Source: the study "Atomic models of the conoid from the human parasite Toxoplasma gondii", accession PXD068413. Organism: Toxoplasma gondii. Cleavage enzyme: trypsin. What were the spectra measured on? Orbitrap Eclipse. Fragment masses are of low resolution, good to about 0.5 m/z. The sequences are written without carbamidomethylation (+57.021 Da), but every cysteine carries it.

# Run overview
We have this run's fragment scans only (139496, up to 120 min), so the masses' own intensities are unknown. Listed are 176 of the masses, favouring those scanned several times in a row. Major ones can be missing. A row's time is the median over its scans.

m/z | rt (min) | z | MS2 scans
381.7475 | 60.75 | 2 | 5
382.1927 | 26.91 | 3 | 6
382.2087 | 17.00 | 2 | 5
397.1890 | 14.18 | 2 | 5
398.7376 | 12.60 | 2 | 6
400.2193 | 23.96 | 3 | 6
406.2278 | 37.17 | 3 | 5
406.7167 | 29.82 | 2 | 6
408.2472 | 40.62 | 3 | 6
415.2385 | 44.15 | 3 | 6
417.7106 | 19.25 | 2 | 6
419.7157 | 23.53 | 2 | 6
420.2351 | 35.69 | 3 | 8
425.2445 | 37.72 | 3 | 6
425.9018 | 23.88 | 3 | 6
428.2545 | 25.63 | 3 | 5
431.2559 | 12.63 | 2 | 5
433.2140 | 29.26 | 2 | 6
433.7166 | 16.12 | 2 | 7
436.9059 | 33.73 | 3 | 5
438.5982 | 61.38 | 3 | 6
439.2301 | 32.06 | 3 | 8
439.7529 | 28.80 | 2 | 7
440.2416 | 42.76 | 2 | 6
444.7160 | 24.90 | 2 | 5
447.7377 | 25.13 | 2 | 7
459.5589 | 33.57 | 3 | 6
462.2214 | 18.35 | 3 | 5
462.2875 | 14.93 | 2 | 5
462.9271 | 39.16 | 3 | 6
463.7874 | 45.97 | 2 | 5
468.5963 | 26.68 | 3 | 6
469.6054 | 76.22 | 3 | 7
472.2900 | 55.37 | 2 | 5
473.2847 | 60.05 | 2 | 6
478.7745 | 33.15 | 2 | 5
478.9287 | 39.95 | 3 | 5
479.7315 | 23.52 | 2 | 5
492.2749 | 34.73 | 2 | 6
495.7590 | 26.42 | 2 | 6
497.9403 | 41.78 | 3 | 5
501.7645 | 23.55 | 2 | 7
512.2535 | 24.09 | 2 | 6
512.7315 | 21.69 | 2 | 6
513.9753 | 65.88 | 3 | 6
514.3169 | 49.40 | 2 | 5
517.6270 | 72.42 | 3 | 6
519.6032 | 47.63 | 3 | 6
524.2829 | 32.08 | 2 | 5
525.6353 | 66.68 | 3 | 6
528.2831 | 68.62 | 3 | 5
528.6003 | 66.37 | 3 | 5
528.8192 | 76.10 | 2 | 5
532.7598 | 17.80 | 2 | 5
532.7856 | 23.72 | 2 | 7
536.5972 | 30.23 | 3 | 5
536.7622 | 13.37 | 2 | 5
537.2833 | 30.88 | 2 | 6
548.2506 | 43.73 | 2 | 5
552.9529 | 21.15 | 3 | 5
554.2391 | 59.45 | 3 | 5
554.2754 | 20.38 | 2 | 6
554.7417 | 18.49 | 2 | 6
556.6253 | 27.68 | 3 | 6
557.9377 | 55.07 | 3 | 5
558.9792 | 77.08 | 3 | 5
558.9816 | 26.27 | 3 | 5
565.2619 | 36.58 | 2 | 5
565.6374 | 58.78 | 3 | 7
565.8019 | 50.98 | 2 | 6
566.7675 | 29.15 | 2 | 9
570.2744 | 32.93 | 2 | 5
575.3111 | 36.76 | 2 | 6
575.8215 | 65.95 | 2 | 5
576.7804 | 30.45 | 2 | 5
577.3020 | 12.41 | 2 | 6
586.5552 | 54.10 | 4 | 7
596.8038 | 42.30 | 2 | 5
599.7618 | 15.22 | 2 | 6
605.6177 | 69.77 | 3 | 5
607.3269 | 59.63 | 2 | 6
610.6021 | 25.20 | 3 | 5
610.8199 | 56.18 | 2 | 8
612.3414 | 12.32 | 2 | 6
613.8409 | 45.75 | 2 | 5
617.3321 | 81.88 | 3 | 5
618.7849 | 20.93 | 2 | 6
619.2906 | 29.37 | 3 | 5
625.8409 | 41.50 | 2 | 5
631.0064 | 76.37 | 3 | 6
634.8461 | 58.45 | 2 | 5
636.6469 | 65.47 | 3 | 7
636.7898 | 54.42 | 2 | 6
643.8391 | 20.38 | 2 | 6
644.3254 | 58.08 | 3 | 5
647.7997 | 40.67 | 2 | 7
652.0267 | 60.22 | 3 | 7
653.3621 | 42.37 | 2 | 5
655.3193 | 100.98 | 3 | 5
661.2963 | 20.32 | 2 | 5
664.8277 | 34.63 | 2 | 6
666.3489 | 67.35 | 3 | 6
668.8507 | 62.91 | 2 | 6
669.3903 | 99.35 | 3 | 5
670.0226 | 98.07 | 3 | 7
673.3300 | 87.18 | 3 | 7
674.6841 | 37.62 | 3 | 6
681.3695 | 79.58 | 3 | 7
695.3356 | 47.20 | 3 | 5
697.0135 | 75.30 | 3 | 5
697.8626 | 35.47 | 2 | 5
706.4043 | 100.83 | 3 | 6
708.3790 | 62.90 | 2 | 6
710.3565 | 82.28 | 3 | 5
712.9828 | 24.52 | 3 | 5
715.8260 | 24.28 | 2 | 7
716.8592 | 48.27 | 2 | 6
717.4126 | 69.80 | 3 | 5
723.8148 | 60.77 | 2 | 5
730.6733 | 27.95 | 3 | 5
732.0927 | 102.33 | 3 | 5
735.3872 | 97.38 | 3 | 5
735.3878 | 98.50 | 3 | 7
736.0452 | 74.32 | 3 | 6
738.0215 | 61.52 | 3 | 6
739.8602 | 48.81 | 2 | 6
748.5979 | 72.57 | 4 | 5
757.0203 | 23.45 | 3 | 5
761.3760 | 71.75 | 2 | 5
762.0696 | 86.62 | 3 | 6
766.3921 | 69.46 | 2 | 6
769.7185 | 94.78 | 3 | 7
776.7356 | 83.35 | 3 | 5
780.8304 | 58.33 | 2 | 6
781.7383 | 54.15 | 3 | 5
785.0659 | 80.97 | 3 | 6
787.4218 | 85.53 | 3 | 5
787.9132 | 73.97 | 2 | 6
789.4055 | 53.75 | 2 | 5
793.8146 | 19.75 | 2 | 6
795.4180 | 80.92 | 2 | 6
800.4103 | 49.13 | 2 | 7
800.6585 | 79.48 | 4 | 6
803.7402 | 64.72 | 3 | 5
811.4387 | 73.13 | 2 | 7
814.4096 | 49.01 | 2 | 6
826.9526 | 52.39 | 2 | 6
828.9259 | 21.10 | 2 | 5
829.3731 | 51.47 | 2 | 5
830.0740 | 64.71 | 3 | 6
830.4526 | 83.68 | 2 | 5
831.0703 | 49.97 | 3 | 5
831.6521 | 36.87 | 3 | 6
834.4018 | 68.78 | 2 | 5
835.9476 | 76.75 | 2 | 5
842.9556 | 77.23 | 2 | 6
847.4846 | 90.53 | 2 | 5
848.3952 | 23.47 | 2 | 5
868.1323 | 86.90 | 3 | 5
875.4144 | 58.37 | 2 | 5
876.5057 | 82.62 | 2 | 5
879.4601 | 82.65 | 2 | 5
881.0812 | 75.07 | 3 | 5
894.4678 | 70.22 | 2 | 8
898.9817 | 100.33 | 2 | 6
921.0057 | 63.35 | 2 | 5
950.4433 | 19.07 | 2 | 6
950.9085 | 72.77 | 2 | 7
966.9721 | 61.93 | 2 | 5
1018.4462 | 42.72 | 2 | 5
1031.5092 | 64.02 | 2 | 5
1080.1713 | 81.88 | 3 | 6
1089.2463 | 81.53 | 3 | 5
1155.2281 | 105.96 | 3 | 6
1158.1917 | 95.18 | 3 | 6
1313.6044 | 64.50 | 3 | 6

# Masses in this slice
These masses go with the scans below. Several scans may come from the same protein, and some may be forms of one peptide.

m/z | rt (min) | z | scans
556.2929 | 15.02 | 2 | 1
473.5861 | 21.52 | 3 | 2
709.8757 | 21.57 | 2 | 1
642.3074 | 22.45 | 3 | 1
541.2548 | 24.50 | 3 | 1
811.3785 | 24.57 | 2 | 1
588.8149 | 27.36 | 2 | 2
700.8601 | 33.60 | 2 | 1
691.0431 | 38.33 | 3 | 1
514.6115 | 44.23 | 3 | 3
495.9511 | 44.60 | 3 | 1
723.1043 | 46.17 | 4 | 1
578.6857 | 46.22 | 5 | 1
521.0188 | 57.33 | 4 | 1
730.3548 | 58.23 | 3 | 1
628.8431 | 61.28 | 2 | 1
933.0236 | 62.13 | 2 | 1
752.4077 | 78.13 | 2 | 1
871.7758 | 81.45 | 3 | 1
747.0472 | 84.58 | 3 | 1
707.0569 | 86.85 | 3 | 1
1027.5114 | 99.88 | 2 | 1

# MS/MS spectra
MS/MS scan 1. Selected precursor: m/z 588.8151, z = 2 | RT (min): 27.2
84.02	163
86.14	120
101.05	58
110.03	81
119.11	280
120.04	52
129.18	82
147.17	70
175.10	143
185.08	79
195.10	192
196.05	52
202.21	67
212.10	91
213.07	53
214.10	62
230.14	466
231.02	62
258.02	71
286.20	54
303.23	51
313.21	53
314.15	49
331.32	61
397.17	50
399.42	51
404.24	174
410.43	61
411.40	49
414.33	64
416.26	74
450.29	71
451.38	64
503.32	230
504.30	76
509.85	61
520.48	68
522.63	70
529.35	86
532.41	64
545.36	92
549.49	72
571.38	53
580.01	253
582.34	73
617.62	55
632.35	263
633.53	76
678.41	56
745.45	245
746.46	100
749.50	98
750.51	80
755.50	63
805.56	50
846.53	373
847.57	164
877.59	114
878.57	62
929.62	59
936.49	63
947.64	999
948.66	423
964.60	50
Marked peaks: 175.10 y1 +R; 416.26 y3 +LQ; 503.32 y4 +S; 632.35 y5 +E; 745.45 y6 +L; 846.53 y7 +T; 947.64 y8 +T; 230.14 b2 +TQ; 331.32 b3 +T; 545.36 b5 +TL; 286.20 y2-NH3; 929.62 y8-H2O; 529.35 y9-H2O 2+; 212.10 b2-H2O; 313.21 b3-H2O; 414.33 b4-H2O; 202.21 a2; 404.24 a4; 580.01 parent-H2O 2+; 86.14 Imm-L/I; 504.30 y4 isotope; 633.53 y5 isotope; 746.46 y6 isotope; 847.57 y7 isotope; 948.66 y8 isotope
Proposed peptide: TQTTLESLQR
Est. probability: 99%
Protein: Transmembrane protein (TGME49_212300, S8G5E3)

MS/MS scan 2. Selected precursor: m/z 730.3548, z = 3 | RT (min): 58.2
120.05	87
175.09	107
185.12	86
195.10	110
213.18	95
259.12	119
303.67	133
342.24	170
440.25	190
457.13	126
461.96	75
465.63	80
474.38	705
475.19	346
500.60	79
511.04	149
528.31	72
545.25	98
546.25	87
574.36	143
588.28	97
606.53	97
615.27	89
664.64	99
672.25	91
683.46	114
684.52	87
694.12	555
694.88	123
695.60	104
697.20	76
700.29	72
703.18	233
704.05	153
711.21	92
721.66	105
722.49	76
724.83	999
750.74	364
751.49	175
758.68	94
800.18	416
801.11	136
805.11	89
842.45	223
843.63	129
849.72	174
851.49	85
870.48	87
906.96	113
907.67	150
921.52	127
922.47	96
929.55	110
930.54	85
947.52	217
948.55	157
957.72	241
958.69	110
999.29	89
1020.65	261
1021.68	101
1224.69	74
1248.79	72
Marked peaks: 175.09 y1 +R; 606.53 y5; 303.67 y5 2+; 947.52 y8 +PED; 474.38 y8 2+; 694.12 y12 2+; 750.74 y13 2+ +L; 500.60 y13 3+; 800.18 y14 2+ +V; 849.72 y15 2+ +V; 906.96 y16 2+ +D; 957.72 y17 2+ +T; 259.12 b2-NH3; 672.25 b6-H2O; 1224.69 b11-H2O; 588.28 y10 2+ or y5-H2O; 948.55 y8 isotope
Proposed peptide: QM[Oxidation]TDVVLPNIDPEDSTSRR
Est. probability: 99%
Protein: Transmembrane protein (TGME49_212300, S8G5E3)

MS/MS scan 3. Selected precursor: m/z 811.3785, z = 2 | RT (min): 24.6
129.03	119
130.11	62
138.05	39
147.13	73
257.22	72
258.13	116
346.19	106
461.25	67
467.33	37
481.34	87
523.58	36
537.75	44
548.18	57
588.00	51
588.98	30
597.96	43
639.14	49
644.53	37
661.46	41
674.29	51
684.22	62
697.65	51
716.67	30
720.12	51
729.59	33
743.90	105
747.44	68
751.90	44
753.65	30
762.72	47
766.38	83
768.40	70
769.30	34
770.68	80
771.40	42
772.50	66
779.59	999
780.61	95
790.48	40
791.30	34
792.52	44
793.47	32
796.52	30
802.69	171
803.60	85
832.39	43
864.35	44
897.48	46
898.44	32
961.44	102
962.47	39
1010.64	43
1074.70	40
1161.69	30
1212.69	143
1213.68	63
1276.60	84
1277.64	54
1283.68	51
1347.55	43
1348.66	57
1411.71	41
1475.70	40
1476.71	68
Marked peaks: 147.13 y1 +K; 346.19 y3 +AQ; 461.25 y4 +D; 548.18 y5 +S; 661.46 y6 +L; 790.48 y7 +E; 588.00 y10 2+ +RLD; 832.39 b7; 961.44 b8 +E; 481.34 b8 2+; 1276.60 b11 +LSD; 1347.55 b12 +A; 1475.70 b13 +Q; 129.03 y1-H2O; 257.22 y2-H2O; 258.13 y2-NH3; 772.50 y7-H2O; 802.69 parent-H2O 2+; 962.47 b8 isotope; 1277.64 b11 isotope
Proposed peptide: AM[Oxidation]NDRLDELSDAQK
Est. probability: 99%
Protein: Transmembrane protein (TGME49_212300, S8G5E3)

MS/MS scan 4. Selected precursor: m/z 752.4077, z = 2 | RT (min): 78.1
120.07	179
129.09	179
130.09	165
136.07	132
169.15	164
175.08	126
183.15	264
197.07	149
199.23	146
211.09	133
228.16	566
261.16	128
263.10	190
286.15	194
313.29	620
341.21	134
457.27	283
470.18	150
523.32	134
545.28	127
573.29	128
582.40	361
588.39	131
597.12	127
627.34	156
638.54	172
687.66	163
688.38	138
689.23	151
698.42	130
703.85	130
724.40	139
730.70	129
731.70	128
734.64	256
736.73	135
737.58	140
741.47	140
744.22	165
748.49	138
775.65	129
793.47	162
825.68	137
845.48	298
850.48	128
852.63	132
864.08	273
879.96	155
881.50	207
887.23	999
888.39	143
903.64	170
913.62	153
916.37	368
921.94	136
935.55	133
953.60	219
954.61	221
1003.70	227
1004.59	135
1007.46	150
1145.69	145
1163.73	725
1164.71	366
Marked peaks: 261.16 y2 +NK; 638.54 y5 +TEF; 737.58 y6 +V; 852.63 y7 +D; 953.60 y8 +T; 1163.73 y10 +PL; 582.40 y10 2+; 228.16 b3 +IGG; 341.21 b4 +L; 935.55 y8-H2O; 1145.69 y10-H2O; 313.29 a4; 120.07 Imm-F; 1164.71 y10 isotope
Proposed peptide: IGGLPLTDVTEFNK
Est. probability: 99%
Protein: Transmembrane protein (TGME49_212300, S8G5E3)

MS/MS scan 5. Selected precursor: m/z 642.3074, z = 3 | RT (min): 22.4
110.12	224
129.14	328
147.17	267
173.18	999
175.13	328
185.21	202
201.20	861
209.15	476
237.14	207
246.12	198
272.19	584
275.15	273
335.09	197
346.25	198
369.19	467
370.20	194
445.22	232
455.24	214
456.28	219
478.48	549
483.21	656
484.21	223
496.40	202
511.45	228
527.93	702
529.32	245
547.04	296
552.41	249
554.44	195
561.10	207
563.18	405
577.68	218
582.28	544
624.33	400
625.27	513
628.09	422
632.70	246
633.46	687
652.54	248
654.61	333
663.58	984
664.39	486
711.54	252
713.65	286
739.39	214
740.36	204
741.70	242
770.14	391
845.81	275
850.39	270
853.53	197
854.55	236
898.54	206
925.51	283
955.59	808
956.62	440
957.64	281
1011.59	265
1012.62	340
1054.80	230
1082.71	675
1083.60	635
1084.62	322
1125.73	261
Marked peaks: 175.13 y1 +R; 246.12 y2 +A; 445.22 y4 +QA; 582.28 y5 +H; 955.59 y9; 478.48 y9 2+; 527.93 y10 2+ +V; 1125.73 y11 +A; 563.18 y11 2+; 628.09 y12 2+ +E; 663.58 y13 2+ +A; 741.70 y15 2+ +GV; 770.14 y16 2+ +G; 850.39 y17 2+ +C; 554.44 y11-H2O 2+; 209.15 b2-H2O; 483.21 b5-H2O; 898.54 y8 or y18 2+; 110.12 Imm-H; 484.21 b5-H2O isotope; 956.62 y9 isotope
Proposed peptide: EPCGGVAEAVGTSQHQAAR
Est. probability: 90%
Protein: Ribosomal RNA-processing protein 14/surfeit locus protein 6 C-terminal domain-containing protein (TGME49_316350, A0A125YJ32)

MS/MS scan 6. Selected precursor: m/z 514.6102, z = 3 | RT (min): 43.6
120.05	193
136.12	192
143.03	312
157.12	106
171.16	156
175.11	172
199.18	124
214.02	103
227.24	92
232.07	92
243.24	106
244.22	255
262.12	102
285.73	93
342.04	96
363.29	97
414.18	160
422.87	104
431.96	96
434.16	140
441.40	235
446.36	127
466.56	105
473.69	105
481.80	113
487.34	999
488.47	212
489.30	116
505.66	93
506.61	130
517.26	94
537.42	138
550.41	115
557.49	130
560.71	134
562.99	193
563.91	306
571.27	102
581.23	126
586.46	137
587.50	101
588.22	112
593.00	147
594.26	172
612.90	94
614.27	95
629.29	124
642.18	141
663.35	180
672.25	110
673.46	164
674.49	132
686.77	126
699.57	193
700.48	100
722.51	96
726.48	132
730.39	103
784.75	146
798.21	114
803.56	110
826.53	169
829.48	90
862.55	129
Marked peaks: 175.11 y1 +R; 487.34 y4 +PSK; 586.46 y5 +V; 699.57 y6 +L; 862.55 y7 +Y; 431.96 y7 2+; 612.90 y10 2+ +M[Oxidation]NT; 171.16 b2 +VA; 157.12 y1-H2O; 143.03 a2; 120.05 Imm-F; 136.12 Imm-Y; 488.47 y4 isotope; 700.48 y6 isotope
Proposed peptide: VAFM[Oxidation]NTYLVPSKR
Est. probability: 99%
Protein: Transmembrane protein (TGME49_212300, S8G5E3)

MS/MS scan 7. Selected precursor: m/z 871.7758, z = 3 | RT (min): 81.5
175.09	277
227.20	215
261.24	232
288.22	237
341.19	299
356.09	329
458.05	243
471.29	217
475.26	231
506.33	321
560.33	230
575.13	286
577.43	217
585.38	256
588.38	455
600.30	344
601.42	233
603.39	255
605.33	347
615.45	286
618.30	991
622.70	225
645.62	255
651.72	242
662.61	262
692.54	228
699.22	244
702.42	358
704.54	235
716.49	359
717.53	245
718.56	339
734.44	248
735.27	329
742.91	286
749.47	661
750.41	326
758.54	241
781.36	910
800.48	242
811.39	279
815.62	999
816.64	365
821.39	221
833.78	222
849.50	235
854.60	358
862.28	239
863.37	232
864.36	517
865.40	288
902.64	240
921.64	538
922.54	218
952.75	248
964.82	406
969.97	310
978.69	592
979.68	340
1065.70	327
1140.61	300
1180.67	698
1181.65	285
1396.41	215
Marked peaks: 175.09 y1 +R; 288.22 y2 +I; 605.33 y5 +FAV; 692.54 y6 +S; 749.47 y7 +G; 864.36 y8 +D; 921.64 y9 +G; 978.69 y10 +G; 1065.70 y11 +S; 1180.67 y12 +D; 603.39 b5; 716.49 b6 +L; 815.62 b7 +V; 902.64 b8 +S; 585.38 b5-H2O; 952.75 b19-H2O 2+; 750.41 y7 isotope; 816.64 b7 isotope; 865.40 y8 isotope; 922.54 y9 isotope; 979.68 y10 isotope; 1181.65 y12 isotope
Proposed peptide: KVFDILVSTNTSQDSGGDGSFAVIR
Est. probability: 99%
Protein: Transmembrane protein (TGME49_212300, S8G5E3)

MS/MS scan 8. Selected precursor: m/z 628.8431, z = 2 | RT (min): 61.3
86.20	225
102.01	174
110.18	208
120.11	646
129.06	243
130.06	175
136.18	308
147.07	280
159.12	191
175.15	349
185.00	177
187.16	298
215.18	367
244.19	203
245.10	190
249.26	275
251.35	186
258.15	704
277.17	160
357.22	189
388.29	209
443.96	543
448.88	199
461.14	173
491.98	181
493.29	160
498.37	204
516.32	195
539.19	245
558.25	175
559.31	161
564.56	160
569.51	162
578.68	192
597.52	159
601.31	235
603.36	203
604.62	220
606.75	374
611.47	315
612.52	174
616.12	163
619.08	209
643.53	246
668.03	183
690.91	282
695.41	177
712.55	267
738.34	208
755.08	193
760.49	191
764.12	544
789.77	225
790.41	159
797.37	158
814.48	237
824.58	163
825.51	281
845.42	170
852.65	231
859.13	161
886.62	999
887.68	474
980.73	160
Marked peaks: 175.15 y1 +R; 388.29 y4 +GVG; 516.32 y6 +GA; 886.62 y9 +PCL; 443.96 y9 2+; 187.16 b2 +SV; 258.15 b3 +A; 215.18 y2-NH3; 159.12 a2; 86.20 Imm-L/I; 887.68 y9 isotope
Proposed peptide: SVALPCLGAGVGR
Est. probability: 85%
Protein: Macro domain-containing protein (TGME49_231750, S8GAV7)

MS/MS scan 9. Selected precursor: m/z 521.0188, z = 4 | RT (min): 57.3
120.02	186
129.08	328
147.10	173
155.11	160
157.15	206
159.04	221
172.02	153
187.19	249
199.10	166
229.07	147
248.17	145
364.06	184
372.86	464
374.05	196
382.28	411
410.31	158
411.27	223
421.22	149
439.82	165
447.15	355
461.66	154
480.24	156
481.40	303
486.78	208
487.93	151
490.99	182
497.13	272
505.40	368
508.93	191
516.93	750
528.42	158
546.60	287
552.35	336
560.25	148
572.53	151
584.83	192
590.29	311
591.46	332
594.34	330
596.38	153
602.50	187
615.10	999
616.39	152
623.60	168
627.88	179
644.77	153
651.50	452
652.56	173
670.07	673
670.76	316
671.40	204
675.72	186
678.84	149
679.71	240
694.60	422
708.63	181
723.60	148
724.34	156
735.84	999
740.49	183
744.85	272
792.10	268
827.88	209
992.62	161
Marked peaks: 147.10 y1 +K; 248.17 y2 +T; 505.40 y4 +EQ; 992.62 y8; 615.10 y10 2+ +HV; 678.84 y11 2+ +Q; 735.84 y12 2+ +L; 792.10 y13 2+ +L; 528.42 y13 3+; 827.88 y14 2+ +A; 552.35 y14 3+; 590.29 y15 3+ +D; 129.08 y1-H2O; 616.39 y5-NH3; 411.27 b4-NH3; 486.78 b9-H2O 2+; 172.02 a2; 410.31 y10 3+ or b4-H2O
Proposed peptide: QALDALLQHVDDEKEQTK
Est. probability: 99%
Protein: Transmembrane protein (TGME49_212300, S8G5E3)

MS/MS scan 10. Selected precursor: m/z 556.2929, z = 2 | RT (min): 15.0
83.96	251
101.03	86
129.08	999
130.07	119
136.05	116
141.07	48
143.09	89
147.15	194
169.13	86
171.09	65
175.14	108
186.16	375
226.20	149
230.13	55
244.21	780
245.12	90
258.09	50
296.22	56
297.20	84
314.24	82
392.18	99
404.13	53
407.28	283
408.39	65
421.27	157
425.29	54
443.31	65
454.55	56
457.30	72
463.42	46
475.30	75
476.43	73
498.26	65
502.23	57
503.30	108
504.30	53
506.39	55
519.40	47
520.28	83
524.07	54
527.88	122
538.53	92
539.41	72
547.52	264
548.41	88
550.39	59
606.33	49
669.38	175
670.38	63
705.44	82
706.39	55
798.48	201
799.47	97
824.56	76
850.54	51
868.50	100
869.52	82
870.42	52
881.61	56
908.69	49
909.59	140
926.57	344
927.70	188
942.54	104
Marked peaks: 147.15 y1 +K; 244.21 y2 +P; 407.28 y3 +Y; 506.39 y4 +V; 669.38 y5 +Y; 798.48 y6 +E; 926.57 y7 +Q; 527.88 y8 2+ +K; 186.16 b2 +GK; 314.24 b3 +Q; 443.31 b4 +E; 606.33 b5 +Y; 705.44 b6 +V; 868.50 b7 +Y; 129.08 y1-H2O; 226.20 y2-H2O; 169.13 b2-NH3; 296.22 b3-H2O; 297.20 b3-NH3; 425.29 b4-H2O; 850.54 b7-H2O; 547.52 parent-H2O 2+; 136.05 Imm-Y; 408.39 y3 isotope; 670.38 y5 isotope; 799.47 y6 isotope; 927.70 y7 isotope
Proposed peptide: GKQEYVYPK
Est. probability: 99%
Protein: Transmembrane protein (TGME49_212300, S8G5E3)

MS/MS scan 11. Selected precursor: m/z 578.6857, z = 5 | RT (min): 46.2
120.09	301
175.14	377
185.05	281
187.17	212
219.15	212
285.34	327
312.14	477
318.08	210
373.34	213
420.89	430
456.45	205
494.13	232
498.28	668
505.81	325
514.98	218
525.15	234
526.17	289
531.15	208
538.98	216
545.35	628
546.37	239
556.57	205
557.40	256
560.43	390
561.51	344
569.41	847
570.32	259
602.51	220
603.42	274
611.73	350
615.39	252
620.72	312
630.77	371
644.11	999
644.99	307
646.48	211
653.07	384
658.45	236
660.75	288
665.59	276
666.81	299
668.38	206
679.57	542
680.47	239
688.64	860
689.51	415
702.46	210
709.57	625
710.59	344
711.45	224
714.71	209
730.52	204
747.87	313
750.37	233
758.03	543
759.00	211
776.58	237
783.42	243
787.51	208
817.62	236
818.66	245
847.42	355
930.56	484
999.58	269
Marked peaks: 175.14 y1 +R; 312.14 y2 +H; 498.28 y4 +GE; 569.41 y5 +A; 668.38 y6 +V; 783.42 y7 +D; 999.58 y9 +SE; 709.57 y13 2+; 758.03 y14 2+ +P; 505.81 y14 3+; 219.15 b2 +M[Oxidation]A; 318.08 b3 +V; 560.43 b5 +EI; 602.51 b11 2+; 653.07 b12 2+ +T; 688.64 b13 2+ +A; 776.58 b15-H2O 2+; 120.09 Imm-F; 570.32 y5 isotope
Proposed peptide: M[Oxidation]AVEIHRPVPGTAPPSFSSEDVAGEHR
Est. probability: 99%
Protein: Transmembrane protein (TGME49_212300, S8G5E3)

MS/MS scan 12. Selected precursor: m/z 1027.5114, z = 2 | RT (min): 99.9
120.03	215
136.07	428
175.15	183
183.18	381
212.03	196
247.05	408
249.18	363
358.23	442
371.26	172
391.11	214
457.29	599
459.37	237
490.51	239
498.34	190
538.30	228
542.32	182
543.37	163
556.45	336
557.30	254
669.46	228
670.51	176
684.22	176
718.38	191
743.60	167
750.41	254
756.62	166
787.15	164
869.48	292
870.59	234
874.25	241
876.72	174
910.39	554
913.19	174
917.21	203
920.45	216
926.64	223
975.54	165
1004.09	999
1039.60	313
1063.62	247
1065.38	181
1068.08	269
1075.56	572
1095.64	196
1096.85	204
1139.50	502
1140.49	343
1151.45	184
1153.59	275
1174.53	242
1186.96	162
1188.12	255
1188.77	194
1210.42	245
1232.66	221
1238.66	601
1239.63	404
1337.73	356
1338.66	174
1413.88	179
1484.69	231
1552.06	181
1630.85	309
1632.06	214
Marked peaks: 175.15 y1 +R; 538.30 y4 +SM[Oxidation]E; 750.41 y6 +PD; 910.39 y7 +C; 1139.50 y9 +TQ; 1238.66 y10 +V; 1337.73 y11 +V; 669.46 y11 2+; 1484.69 y12 +F; 247.05 b2 +FV; 457.29 b4 +LP; 542.32 a5; 1140.49 y9 isotope; 1239.63 y10 isotope; 1338.66 y11 isotope
Proposed peptide: FVLPIFVVTQCPDSM[Oxidation]ER
Est. probability: 99%
Protein: Transmembrane protein (TGME49_212300, S8G5E3)

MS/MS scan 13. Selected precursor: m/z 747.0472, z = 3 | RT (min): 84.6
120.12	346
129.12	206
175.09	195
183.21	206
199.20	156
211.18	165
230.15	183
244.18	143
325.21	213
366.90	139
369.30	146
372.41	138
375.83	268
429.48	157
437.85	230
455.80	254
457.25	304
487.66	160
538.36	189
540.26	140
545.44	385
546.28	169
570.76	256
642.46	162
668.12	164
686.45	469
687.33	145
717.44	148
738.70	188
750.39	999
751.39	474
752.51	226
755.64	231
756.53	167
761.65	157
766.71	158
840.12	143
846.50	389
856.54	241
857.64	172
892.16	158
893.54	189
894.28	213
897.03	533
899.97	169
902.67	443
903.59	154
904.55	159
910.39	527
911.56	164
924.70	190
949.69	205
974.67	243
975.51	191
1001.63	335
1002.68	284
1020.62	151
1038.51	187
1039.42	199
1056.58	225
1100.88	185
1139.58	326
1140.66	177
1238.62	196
Against scan 12, the neutral mass is about 185.11 Da heavier. Recurring here: scan 12's y1, y4, y6, y7, y9 and y10. Shifted by that mass: scan 12's b4 to 642.46 (b6 here).
Marked peaks: 175.09 y1 +R; 538.36 y4 +SM[Oxidation]E; 750.39 y6 +PD; 375.83 y6 2+; 910.39 y7 +C; 455.80 y7 2+; 1038.51 y8 +Q; 1139.58 y9 +T; 1238.62 y10 +V; 904.55 y15 2+; 545.44 b5; 642.46 b6 +P; 755.64 b7 +I; 902.67 b8 +F; 1001.63 b9 +V; 1100.88 b10 +V; 120.12 Imm-F; 546.28 b5 isotope; 751.39 y6 isotope; 903.59 b8 isotope; 911.56 y7 isotope; 1140.66 y9 isotope
Proposed peptide: GKFVLPIFVVTQCPDSM[Oxidation]ER
Est. probability: 99%
Protein: Transmembrane protein (TGME49_212300, S8G5E3)

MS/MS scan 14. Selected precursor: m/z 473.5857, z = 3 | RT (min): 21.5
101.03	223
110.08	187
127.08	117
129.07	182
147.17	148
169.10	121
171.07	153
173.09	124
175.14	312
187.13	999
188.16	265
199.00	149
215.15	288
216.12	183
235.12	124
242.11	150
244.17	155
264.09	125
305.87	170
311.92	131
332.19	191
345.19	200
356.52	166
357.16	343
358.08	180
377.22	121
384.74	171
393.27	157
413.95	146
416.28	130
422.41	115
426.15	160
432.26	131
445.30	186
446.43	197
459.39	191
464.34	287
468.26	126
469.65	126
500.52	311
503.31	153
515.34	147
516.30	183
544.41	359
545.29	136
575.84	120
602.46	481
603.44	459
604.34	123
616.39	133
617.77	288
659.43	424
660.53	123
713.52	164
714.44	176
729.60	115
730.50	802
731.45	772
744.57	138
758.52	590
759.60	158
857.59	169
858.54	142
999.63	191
Marked peaks: 147.17 y1 +K; 416.28 y3 +IR; 544.41 y4 +Q; 659.43 y5 +D; 758.52 y6 +V; 857.59 y7 +V; 999.63 y9 +AA; 500.52 y9 2+; 617.77 y11 2+ +SM[Oxidation]; 129.07 y1-H2O; 169.10 b2-NH3; 545.29 y4 isotope; 660.53 y5 isotope; 759.60 y6 isotope
Proposed peptide: ANSM[Oxidation]AAVVDQIRK
Est. probability: 99%
Protein: Transmembrane protein (TGME49_212300, S8G5E3)

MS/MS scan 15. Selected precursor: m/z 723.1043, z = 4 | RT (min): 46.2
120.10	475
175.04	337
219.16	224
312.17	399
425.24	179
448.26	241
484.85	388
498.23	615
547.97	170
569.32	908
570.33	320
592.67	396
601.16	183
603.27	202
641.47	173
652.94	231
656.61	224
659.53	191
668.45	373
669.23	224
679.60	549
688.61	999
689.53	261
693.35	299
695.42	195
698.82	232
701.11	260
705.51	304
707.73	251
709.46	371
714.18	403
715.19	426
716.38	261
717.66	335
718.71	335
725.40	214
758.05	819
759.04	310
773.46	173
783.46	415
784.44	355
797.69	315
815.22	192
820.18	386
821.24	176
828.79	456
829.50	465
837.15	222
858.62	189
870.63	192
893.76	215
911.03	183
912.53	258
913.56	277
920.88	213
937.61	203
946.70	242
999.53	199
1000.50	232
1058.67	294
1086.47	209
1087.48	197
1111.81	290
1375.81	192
Same neutral mass as scan 11, at another charge and at about the same time. The peaks in common include scan 11's y2, y4, y5, y6, y7, y9, y13 2+ and y14 2+.
Marked peaks: 175.04 y1 +R; 312.17 y2 +H; 498.23 y4 +GE; 569.32 y5 +A; 668.45 y6 +V; 783.46 y7 +D; 912.53 y8 +E; 999.53 y9 +S; 1086.47 y10 +S; 709.46 y13 2+ +PSF; 758.05 y14 2+ +P; 920.88 y18 2+; 815.22 y23 3+; 219.16 b2 +M[Oxidation]A; 652.94 b12 2+; 1375.81 b13 +A; 688.61 b13 2+; 828.79 b16 2+ +PPS; 1111.81 b21 2+; 820.18 b16-H2O 2+; 893.76 b17-H2O 2+; 679.60 b13-H2O 2+ or y20 3+; 718.71 parent-H2O 4+; 120.10 Imm-F; 570.33 y5 isotope
Proposed peptide: M[Oxidation]AVEIHRPVPGTAPPSFSSEDVAGEHR
Est. probability: 99%
Protein: Transmembrane protein (TGME49_212300, S8G5E3)

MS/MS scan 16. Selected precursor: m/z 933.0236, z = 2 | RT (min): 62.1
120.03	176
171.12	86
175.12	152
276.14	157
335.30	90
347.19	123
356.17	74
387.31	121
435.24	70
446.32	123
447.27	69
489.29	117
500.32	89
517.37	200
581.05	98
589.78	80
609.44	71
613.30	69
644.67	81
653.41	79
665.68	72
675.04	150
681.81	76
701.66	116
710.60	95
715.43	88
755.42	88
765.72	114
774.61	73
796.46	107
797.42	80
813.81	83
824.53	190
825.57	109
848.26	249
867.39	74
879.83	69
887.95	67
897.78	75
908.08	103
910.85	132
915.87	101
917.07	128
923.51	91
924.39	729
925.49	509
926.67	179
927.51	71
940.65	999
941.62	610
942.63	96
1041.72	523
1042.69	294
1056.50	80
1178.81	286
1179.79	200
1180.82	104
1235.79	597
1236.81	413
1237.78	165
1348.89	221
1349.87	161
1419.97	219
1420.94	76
Marked peaks: 175.12 y1 +R; 387.31 y3 +VI; 644.67 y6 +SAV; 715.43 y7 +A; 940.65 y9 +PQ; 1041.72 y10 +T; 1178.81 y11 +H; 1235.79 y12 +G; 1348.89 y13 +L; 675.04 y13 2+; 1419.97 y14 +A; 710.60 y14 2+; 774.61 y15 2+ +Q; 848.26 y16 2+ +F; 897.78 y17 2+ +V; 171.12 b2 +AV; 446.32 b4 +FQ; 517.37 b5 +A; 824.53 b8 +LGH; 581.05 y11-H2O 2+; 609.44 y12-H2O 2+; 701.66 y14-H2O 2+; 765.72 y15-H2O 2+; 500.32 b5-NH3; 613.30 b6-NH3; 489.29 a5; 796.46 a8; 924.39 parent-H2O 2+; 120.03 Imm-F; 941.62 y9 isotope; 1042.69 y10 isotope; 1179.79 y11 isotope; 1236.81 y12 isotope; 1349.87 y13 isotope; 1420.94 y14 isotope
Proposed peptide: AVFQALGHTPQASAVVIR
Est. probability: 99%
Protein: Transmembrane protein (TGME49_212300, S8G5E3)

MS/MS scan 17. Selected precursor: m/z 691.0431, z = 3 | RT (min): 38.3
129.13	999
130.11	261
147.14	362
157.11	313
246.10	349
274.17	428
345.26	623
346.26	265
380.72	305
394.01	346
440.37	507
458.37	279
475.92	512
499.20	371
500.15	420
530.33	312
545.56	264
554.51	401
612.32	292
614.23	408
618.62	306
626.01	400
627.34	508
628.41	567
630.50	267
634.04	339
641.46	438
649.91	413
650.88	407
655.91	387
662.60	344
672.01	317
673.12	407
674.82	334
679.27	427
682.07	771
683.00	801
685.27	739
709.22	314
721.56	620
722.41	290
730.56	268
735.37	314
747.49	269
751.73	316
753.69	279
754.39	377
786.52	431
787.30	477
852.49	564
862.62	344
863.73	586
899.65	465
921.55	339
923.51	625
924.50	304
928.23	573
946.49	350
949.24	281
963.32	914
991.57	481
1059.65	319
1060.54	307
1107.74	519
Marked peaks: 147.14 y1 +K; 946.49 y8; 1059.65 y9 +I; 530.33 y9 2+; 394.01 b7 2+; 899.65 b8 +L; 863.73 b15 2+; 963.32 b17 2+ +QA; 458.37 y4-NH3; 949.24 y17-H2O 2+; 630.50 a6; 129.13 a1 or y1-H2O; 786.52 b7 or y14 2+; 685.27 parent-H2O 3+
Proposed peptide: RLETTGQLLIADREEQAK
Est. probability: 90%
Protein: Transmembrane protein (TGME49_212300, S8G5E3)

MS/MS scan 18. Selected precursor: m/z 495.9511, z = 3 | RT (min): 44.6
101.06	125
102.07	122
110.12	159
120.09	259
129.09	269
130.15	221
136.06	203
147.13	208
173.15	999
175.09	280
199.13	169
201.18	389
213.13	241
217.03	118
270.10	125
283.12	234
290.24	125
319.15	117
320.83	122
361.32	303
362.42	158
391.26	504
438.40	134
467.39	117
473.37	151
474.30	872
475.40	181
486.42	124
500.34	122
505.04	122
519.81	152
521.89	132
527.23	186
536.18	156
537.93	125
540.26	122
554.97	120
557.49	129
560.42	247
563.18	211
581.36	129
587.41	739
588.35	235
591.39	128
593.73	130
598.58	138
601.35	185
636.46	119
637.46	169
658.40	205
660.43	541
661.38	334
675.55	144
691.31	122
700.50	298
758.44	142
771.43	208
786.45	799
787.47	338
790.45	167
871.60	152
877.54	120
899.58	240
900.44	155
Against scan 17, this peptide measures about 585.28 Da lighter. The peaks in common include that scan's b8. Moved by the same mass: that scan's y8 to 361.32 (y3 here), y9 to 474.30 (y4 here).
Marked peaks: 175.09 y1 +R; 290.24 y2 +D; 361.32 y3 +A; 474.30 y4 +I; 587.41 y5 +L; 700.50 y6 +L; 500.34 b4; 601.35 b5 +T; 658.40 b6 +G; 786.45 b7 +Q; 899.58 b8 +L; 320.83 b6-H2O 2+; 475.40 y4 isotope; 588.35 y5 isotope; 787.47 b7 isotope; 900.44 b8 isotope
Proposed peptide: RLETTGQLLIADR
Est. probability: 99%
Protein: Transmembrane protein (TGME49_212300, S8G5E3)

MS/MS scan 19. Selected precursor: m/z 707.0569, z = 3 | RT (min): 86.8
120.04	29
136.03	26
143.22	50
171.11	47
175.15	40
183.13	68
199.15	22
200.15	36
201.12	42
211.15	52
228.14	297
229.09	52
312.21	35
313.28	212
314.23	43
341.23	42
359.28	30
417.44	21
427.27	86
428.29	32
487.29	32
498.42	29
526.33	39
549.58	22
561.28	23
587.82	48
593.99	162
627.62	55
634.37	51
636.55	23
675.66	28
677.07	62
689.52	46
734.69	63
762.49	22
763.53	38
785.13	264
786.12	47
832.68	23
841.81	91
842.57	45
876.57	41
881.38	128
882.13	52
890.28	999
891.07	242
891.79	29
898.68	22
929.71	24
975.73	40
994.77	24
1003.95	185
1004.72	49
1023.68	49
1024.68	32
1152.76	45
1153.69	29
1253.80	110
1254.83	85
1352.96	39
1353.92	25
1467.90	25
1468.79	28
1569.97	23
Against scan 4, the neutral mass is about 615.35 Da heavier. The peaks in common include that scan's b3. Shifted by that mass, divided by the ion's charge: that scan's y2 to 876.57 (y7 here), y5 to 1253.80 (y10 here), y10 2+ to 890.28 (y15 2+ here).
Marked peaks: 175.15 y1 +R; 359.28 y3 +AL; 487.29 y4 +Q; 762.49 y6 +KF; 876.57 y7 +N; 1023.68 y8 +F; 1152.76 y9 +E; 1253.80 y10 +T; 677.07 y11 2+ +V; 785.13 y13 2+ +TD; 841.81 y14 2+ +L; 890.28 y15 2+ +P; 593.99 y15 3+; 1003.95 y18 2+ +GGL; 171.11 b2 +IG; 228.14 b3 +G; 1468.79 b14-NH3; 143.22 a2; 200.15 a3; 313.28 a4; 120.04 Imm-F; 1024.68 y8 isotope; 1153.69 y9 isotope; 1254.83 y10 isotope
Proposed peptide: IGGLPLTDVTEFNKFQALR
Est. probability: 99%
Protein: Transmembrane protein (TGME49_212300, S8G5E3)

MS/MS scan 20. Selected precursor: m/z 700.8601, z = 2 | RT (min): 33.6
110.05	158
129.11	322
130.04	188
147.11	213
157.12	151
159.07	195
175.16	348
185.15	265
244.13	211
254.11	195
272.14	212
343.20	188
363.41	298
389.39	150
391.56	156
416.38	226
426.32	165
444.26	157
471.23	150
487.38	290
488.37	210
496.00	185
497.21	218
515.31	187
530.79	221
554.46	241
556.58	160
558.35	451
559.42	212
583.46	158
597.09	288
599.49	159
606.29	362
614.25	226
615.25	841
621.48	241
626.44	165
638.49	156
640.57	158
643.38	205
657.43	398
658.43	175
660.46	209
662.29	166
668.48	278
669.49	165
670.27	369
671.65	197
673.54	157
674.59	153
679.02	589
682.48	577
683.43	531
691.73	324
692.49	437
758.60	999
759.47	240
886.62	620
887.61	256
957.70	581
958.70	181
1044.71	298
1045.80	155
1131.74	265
Marked peaks: 175.16 y1 +R; 416.38 y4 +AAV; 487.38 y5 +A; 558.35 y6 +A; 657.43 y7 +V; 758.60 y8 +T; 886.62 y9 +Q; 957.70 y10 +A; 1044.71 y11 +S; 1131.74 y12 +S; 615.25 y13 2+ +P; 444.26 b5; 515.31 b6 +A; 643.38 b7 +Q; 157.12 y1-H2O; 426.32 b5-H2O; 497.21 b6-H2O; 691.73 parent-H2O 2+; 559.42 y6 isotope; 658.43 y7 isotope; 759.47 y8 isotope; 887.61 y9 isotope; 958.70 y10 isotope; 1045.80 y11 isotope
Proposed peptide: GDPSSAQTVAAAAVR
Est. probability: 99%
Protein: Macro domain-containing protein (TGME49_231750, S8GAV7)

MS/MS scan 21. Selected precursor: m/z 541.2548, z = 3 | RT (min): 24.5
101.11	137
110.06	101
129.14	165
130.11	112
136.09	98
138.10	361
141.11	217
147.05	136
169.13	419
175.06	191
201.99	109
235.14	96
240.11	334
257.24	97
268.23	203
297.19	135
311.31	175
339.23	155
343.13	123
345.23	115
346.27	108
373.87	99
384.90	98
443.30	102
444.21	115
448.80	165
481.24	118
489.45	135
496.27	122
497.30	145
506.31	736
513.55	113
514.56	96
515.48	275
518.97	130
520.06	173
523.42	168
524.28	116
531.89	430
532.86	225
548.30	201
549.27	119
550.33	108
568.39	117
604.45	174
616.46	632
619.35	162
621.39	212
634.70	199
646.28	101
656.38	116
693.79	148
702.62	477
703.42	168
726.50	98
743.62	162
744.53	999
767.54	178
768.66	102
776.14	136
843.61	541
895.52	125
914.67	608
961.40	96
Same neutral mass as scan 3, in a different charge state and at about the same time. Shared peaks include scan 3's b8, b8 2+, y1 and y5.
Marked peaks: 147.05 y1 +K; 138.10 y2 2+ +Q; 548.30 y5 +SDA; 702.62 y12 2+; 776.14 y13 2+ +M[Oxidation]; 604.45 b5; 961.40 b8 +LDE; 481.24 b8 2+; 257.24 y2-H2O; 444.21 y4-NH3 or y8-H2O 2+
Proposed peptide: AM[Oxidation]NDRLDELSDAQK
Est. probability: 99%
Protein: Transmembrane protein (TGME49_212300, S8G5E3)

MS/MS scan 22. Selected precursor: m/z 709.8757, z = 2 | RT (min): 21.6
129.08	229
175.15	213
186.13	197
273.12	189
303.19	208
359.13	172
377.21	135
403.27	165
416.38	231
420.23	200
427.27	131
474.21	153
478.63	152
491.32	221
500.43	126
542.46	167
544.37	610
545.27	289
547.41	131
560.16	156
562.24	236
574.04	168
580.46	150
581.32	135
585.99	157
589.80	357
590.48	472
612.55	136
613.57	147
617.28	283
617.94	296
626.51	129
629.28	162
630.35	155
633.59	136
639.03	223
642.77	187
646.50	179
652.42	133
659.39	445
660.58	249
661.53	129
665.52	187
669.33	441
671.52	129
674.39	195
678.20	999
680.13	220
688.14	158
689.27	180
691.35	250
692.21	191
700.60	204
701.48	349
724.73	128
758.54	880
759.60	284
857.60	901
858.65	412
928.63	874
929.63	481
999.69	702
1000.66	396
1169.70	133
The same neutral mass as scan 14, at another charge and at about the same time. Shared peaks include that scan's y3, y4, y5, y6, y7, y9 and y9 2+.
Marked peaks: 303.19 y2 +RK; 416.38 y3 +I; 544.37 y4 +Q; 659.39 y5 +D; 758.54 y6 +V; 857.60 y7 +V; 928.63 y8 +A; 999.69 y9 +A; 500.43 y9 2+; 574.04 y10 2+ +M[Oxidation]; 674.39 y12 2+ +NS; 186.13 b2 +AN; 273.12 b3 +S; 420.23 b4 +M[Oxidation]; 491.32 b5 +A; 562.24 b6 +A; 129.08 y1-H2O; 403.27 b4-NH3; 474.21 b5-NH3; 660.58 y5 isotope; 759.60 y6 isotope; 858.65 y7 isotope; 929.63 y8 isotope; 1000.66 y9 isotope
Proposed peptide: ANSM[Oxidation]AAVVDQIRK
Est. probability: 99%
Protein: Transmembrane protein (TGME49_212300, S8G5E3)

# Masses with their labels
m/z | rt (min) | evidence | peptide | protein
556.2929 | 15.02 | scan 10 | GKQEYVYPK | Transmembrane protein (S8G5E3)
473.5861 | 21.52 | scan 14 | ANSM[Oxidation]AAVVDQIRK | Transmembrane protein (S8G5E3)
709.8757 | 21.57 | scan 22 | ANSM[Oxidation]AAVVDQIRK | Transmembrane protein (S8G5E3)
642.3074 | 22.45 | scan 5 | EPCGGVAEAVGTSQHQAAR | Ribosomal RNA-processing protein 14/surfeit locus protein 6 C-terminal domain-containing protein (A0A125YJ32)
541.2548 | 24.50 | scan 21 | AM[Oxidation]NDRLDELSDAQK | Transmembrane protein (S8G5E3)
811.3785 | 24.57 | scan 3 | AM[Oxidation]NDRLDELSDAQK | Transmembrane protein (S8G5E3)
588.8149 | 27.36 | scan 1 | TQTTLESLQR | Transmembrane protein (S8G5E3)
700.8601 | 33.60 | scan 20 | GDPSSAQTVAAAAVR | Macro domain-containing protein (S8GAV7)
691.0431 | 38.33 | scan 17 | RLETTGQLLIADREEQAK | Transmembrane protein (S8G5E3)
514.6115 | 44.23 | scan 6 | VAFM[Oxidation]NTYLVPSKR | Transmembrane protein (S8G5E3)
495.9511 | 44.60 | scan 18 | RLETTGQLLIADR | Transmembrane protein (S8G5E3)
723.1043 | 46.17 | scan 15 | M[Oxidation]AVEIHRPVPGTAPPSFSSEDVAGEHR | Transmembrane protein (S8G5E3)
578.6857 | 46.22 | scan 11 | M[Oxidation]AVEIHRPVPGTAPPSFSSEDVAGEHR | Transmembrane protein (S8G5E3)
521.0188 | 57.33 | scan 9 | QALDALLQHVDDEKEQTK | Transmembrane protein (S8G5E3)
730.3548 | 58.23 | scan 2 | QM[Oxidation]TDVVLPNIDPEDSTSRR | Transmembrane protein (S8G5E3)
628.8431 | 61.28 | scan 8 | SVALPCLGAGVGR | Macro domain-containing protein (S8GAV7)
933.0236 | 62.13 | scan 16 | AVFQALGHTPQASAVVIR | Transmembrane protein (S8G5E3)
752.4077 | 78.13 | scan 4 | IGGLPLTDVTEFNK | Transmembrane protein (S8G5E3)
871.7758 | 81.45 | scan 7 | KVFDILVSTNTSQDSGGDGSFAVIR | Transmembrane protein (S8G5E3)
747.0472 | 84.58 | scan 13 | GKFVLPIFVVTQCPDSM[Oxidation]ER | Transmembrane protein (S8G5E3)
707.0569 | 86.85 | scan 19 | IGGLPLTDVTEFNKFQALR | Transmembrane protein (S8G5E3)
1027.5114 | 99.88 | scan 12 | FVLPIFVVTQCPDSM[Oxidation]ER | Transmembrane protein (S8G5E3)

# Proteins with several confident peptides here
- Scans 1, 2, 3, 4, 6, 7, 9, 10, 11, 12, 13, 14, 15, 16, 17, 18, 19, 21 and 22: 16 peptides of Transmembrane protein (TGME49_212300, S8G5E3). These scans cover residues 133-146, 151-168, 209-226, 244-253, 323-354, 358-375, 450-468, 546-554, 560-584 and 604-662 of its 683 residues.
- Scans 8 and 20: 2 peptides of Macro domain-containing protein (TGME49_231750, S8GAV7). These scans cover residues 305-319 and 555-567 of its 630 residues.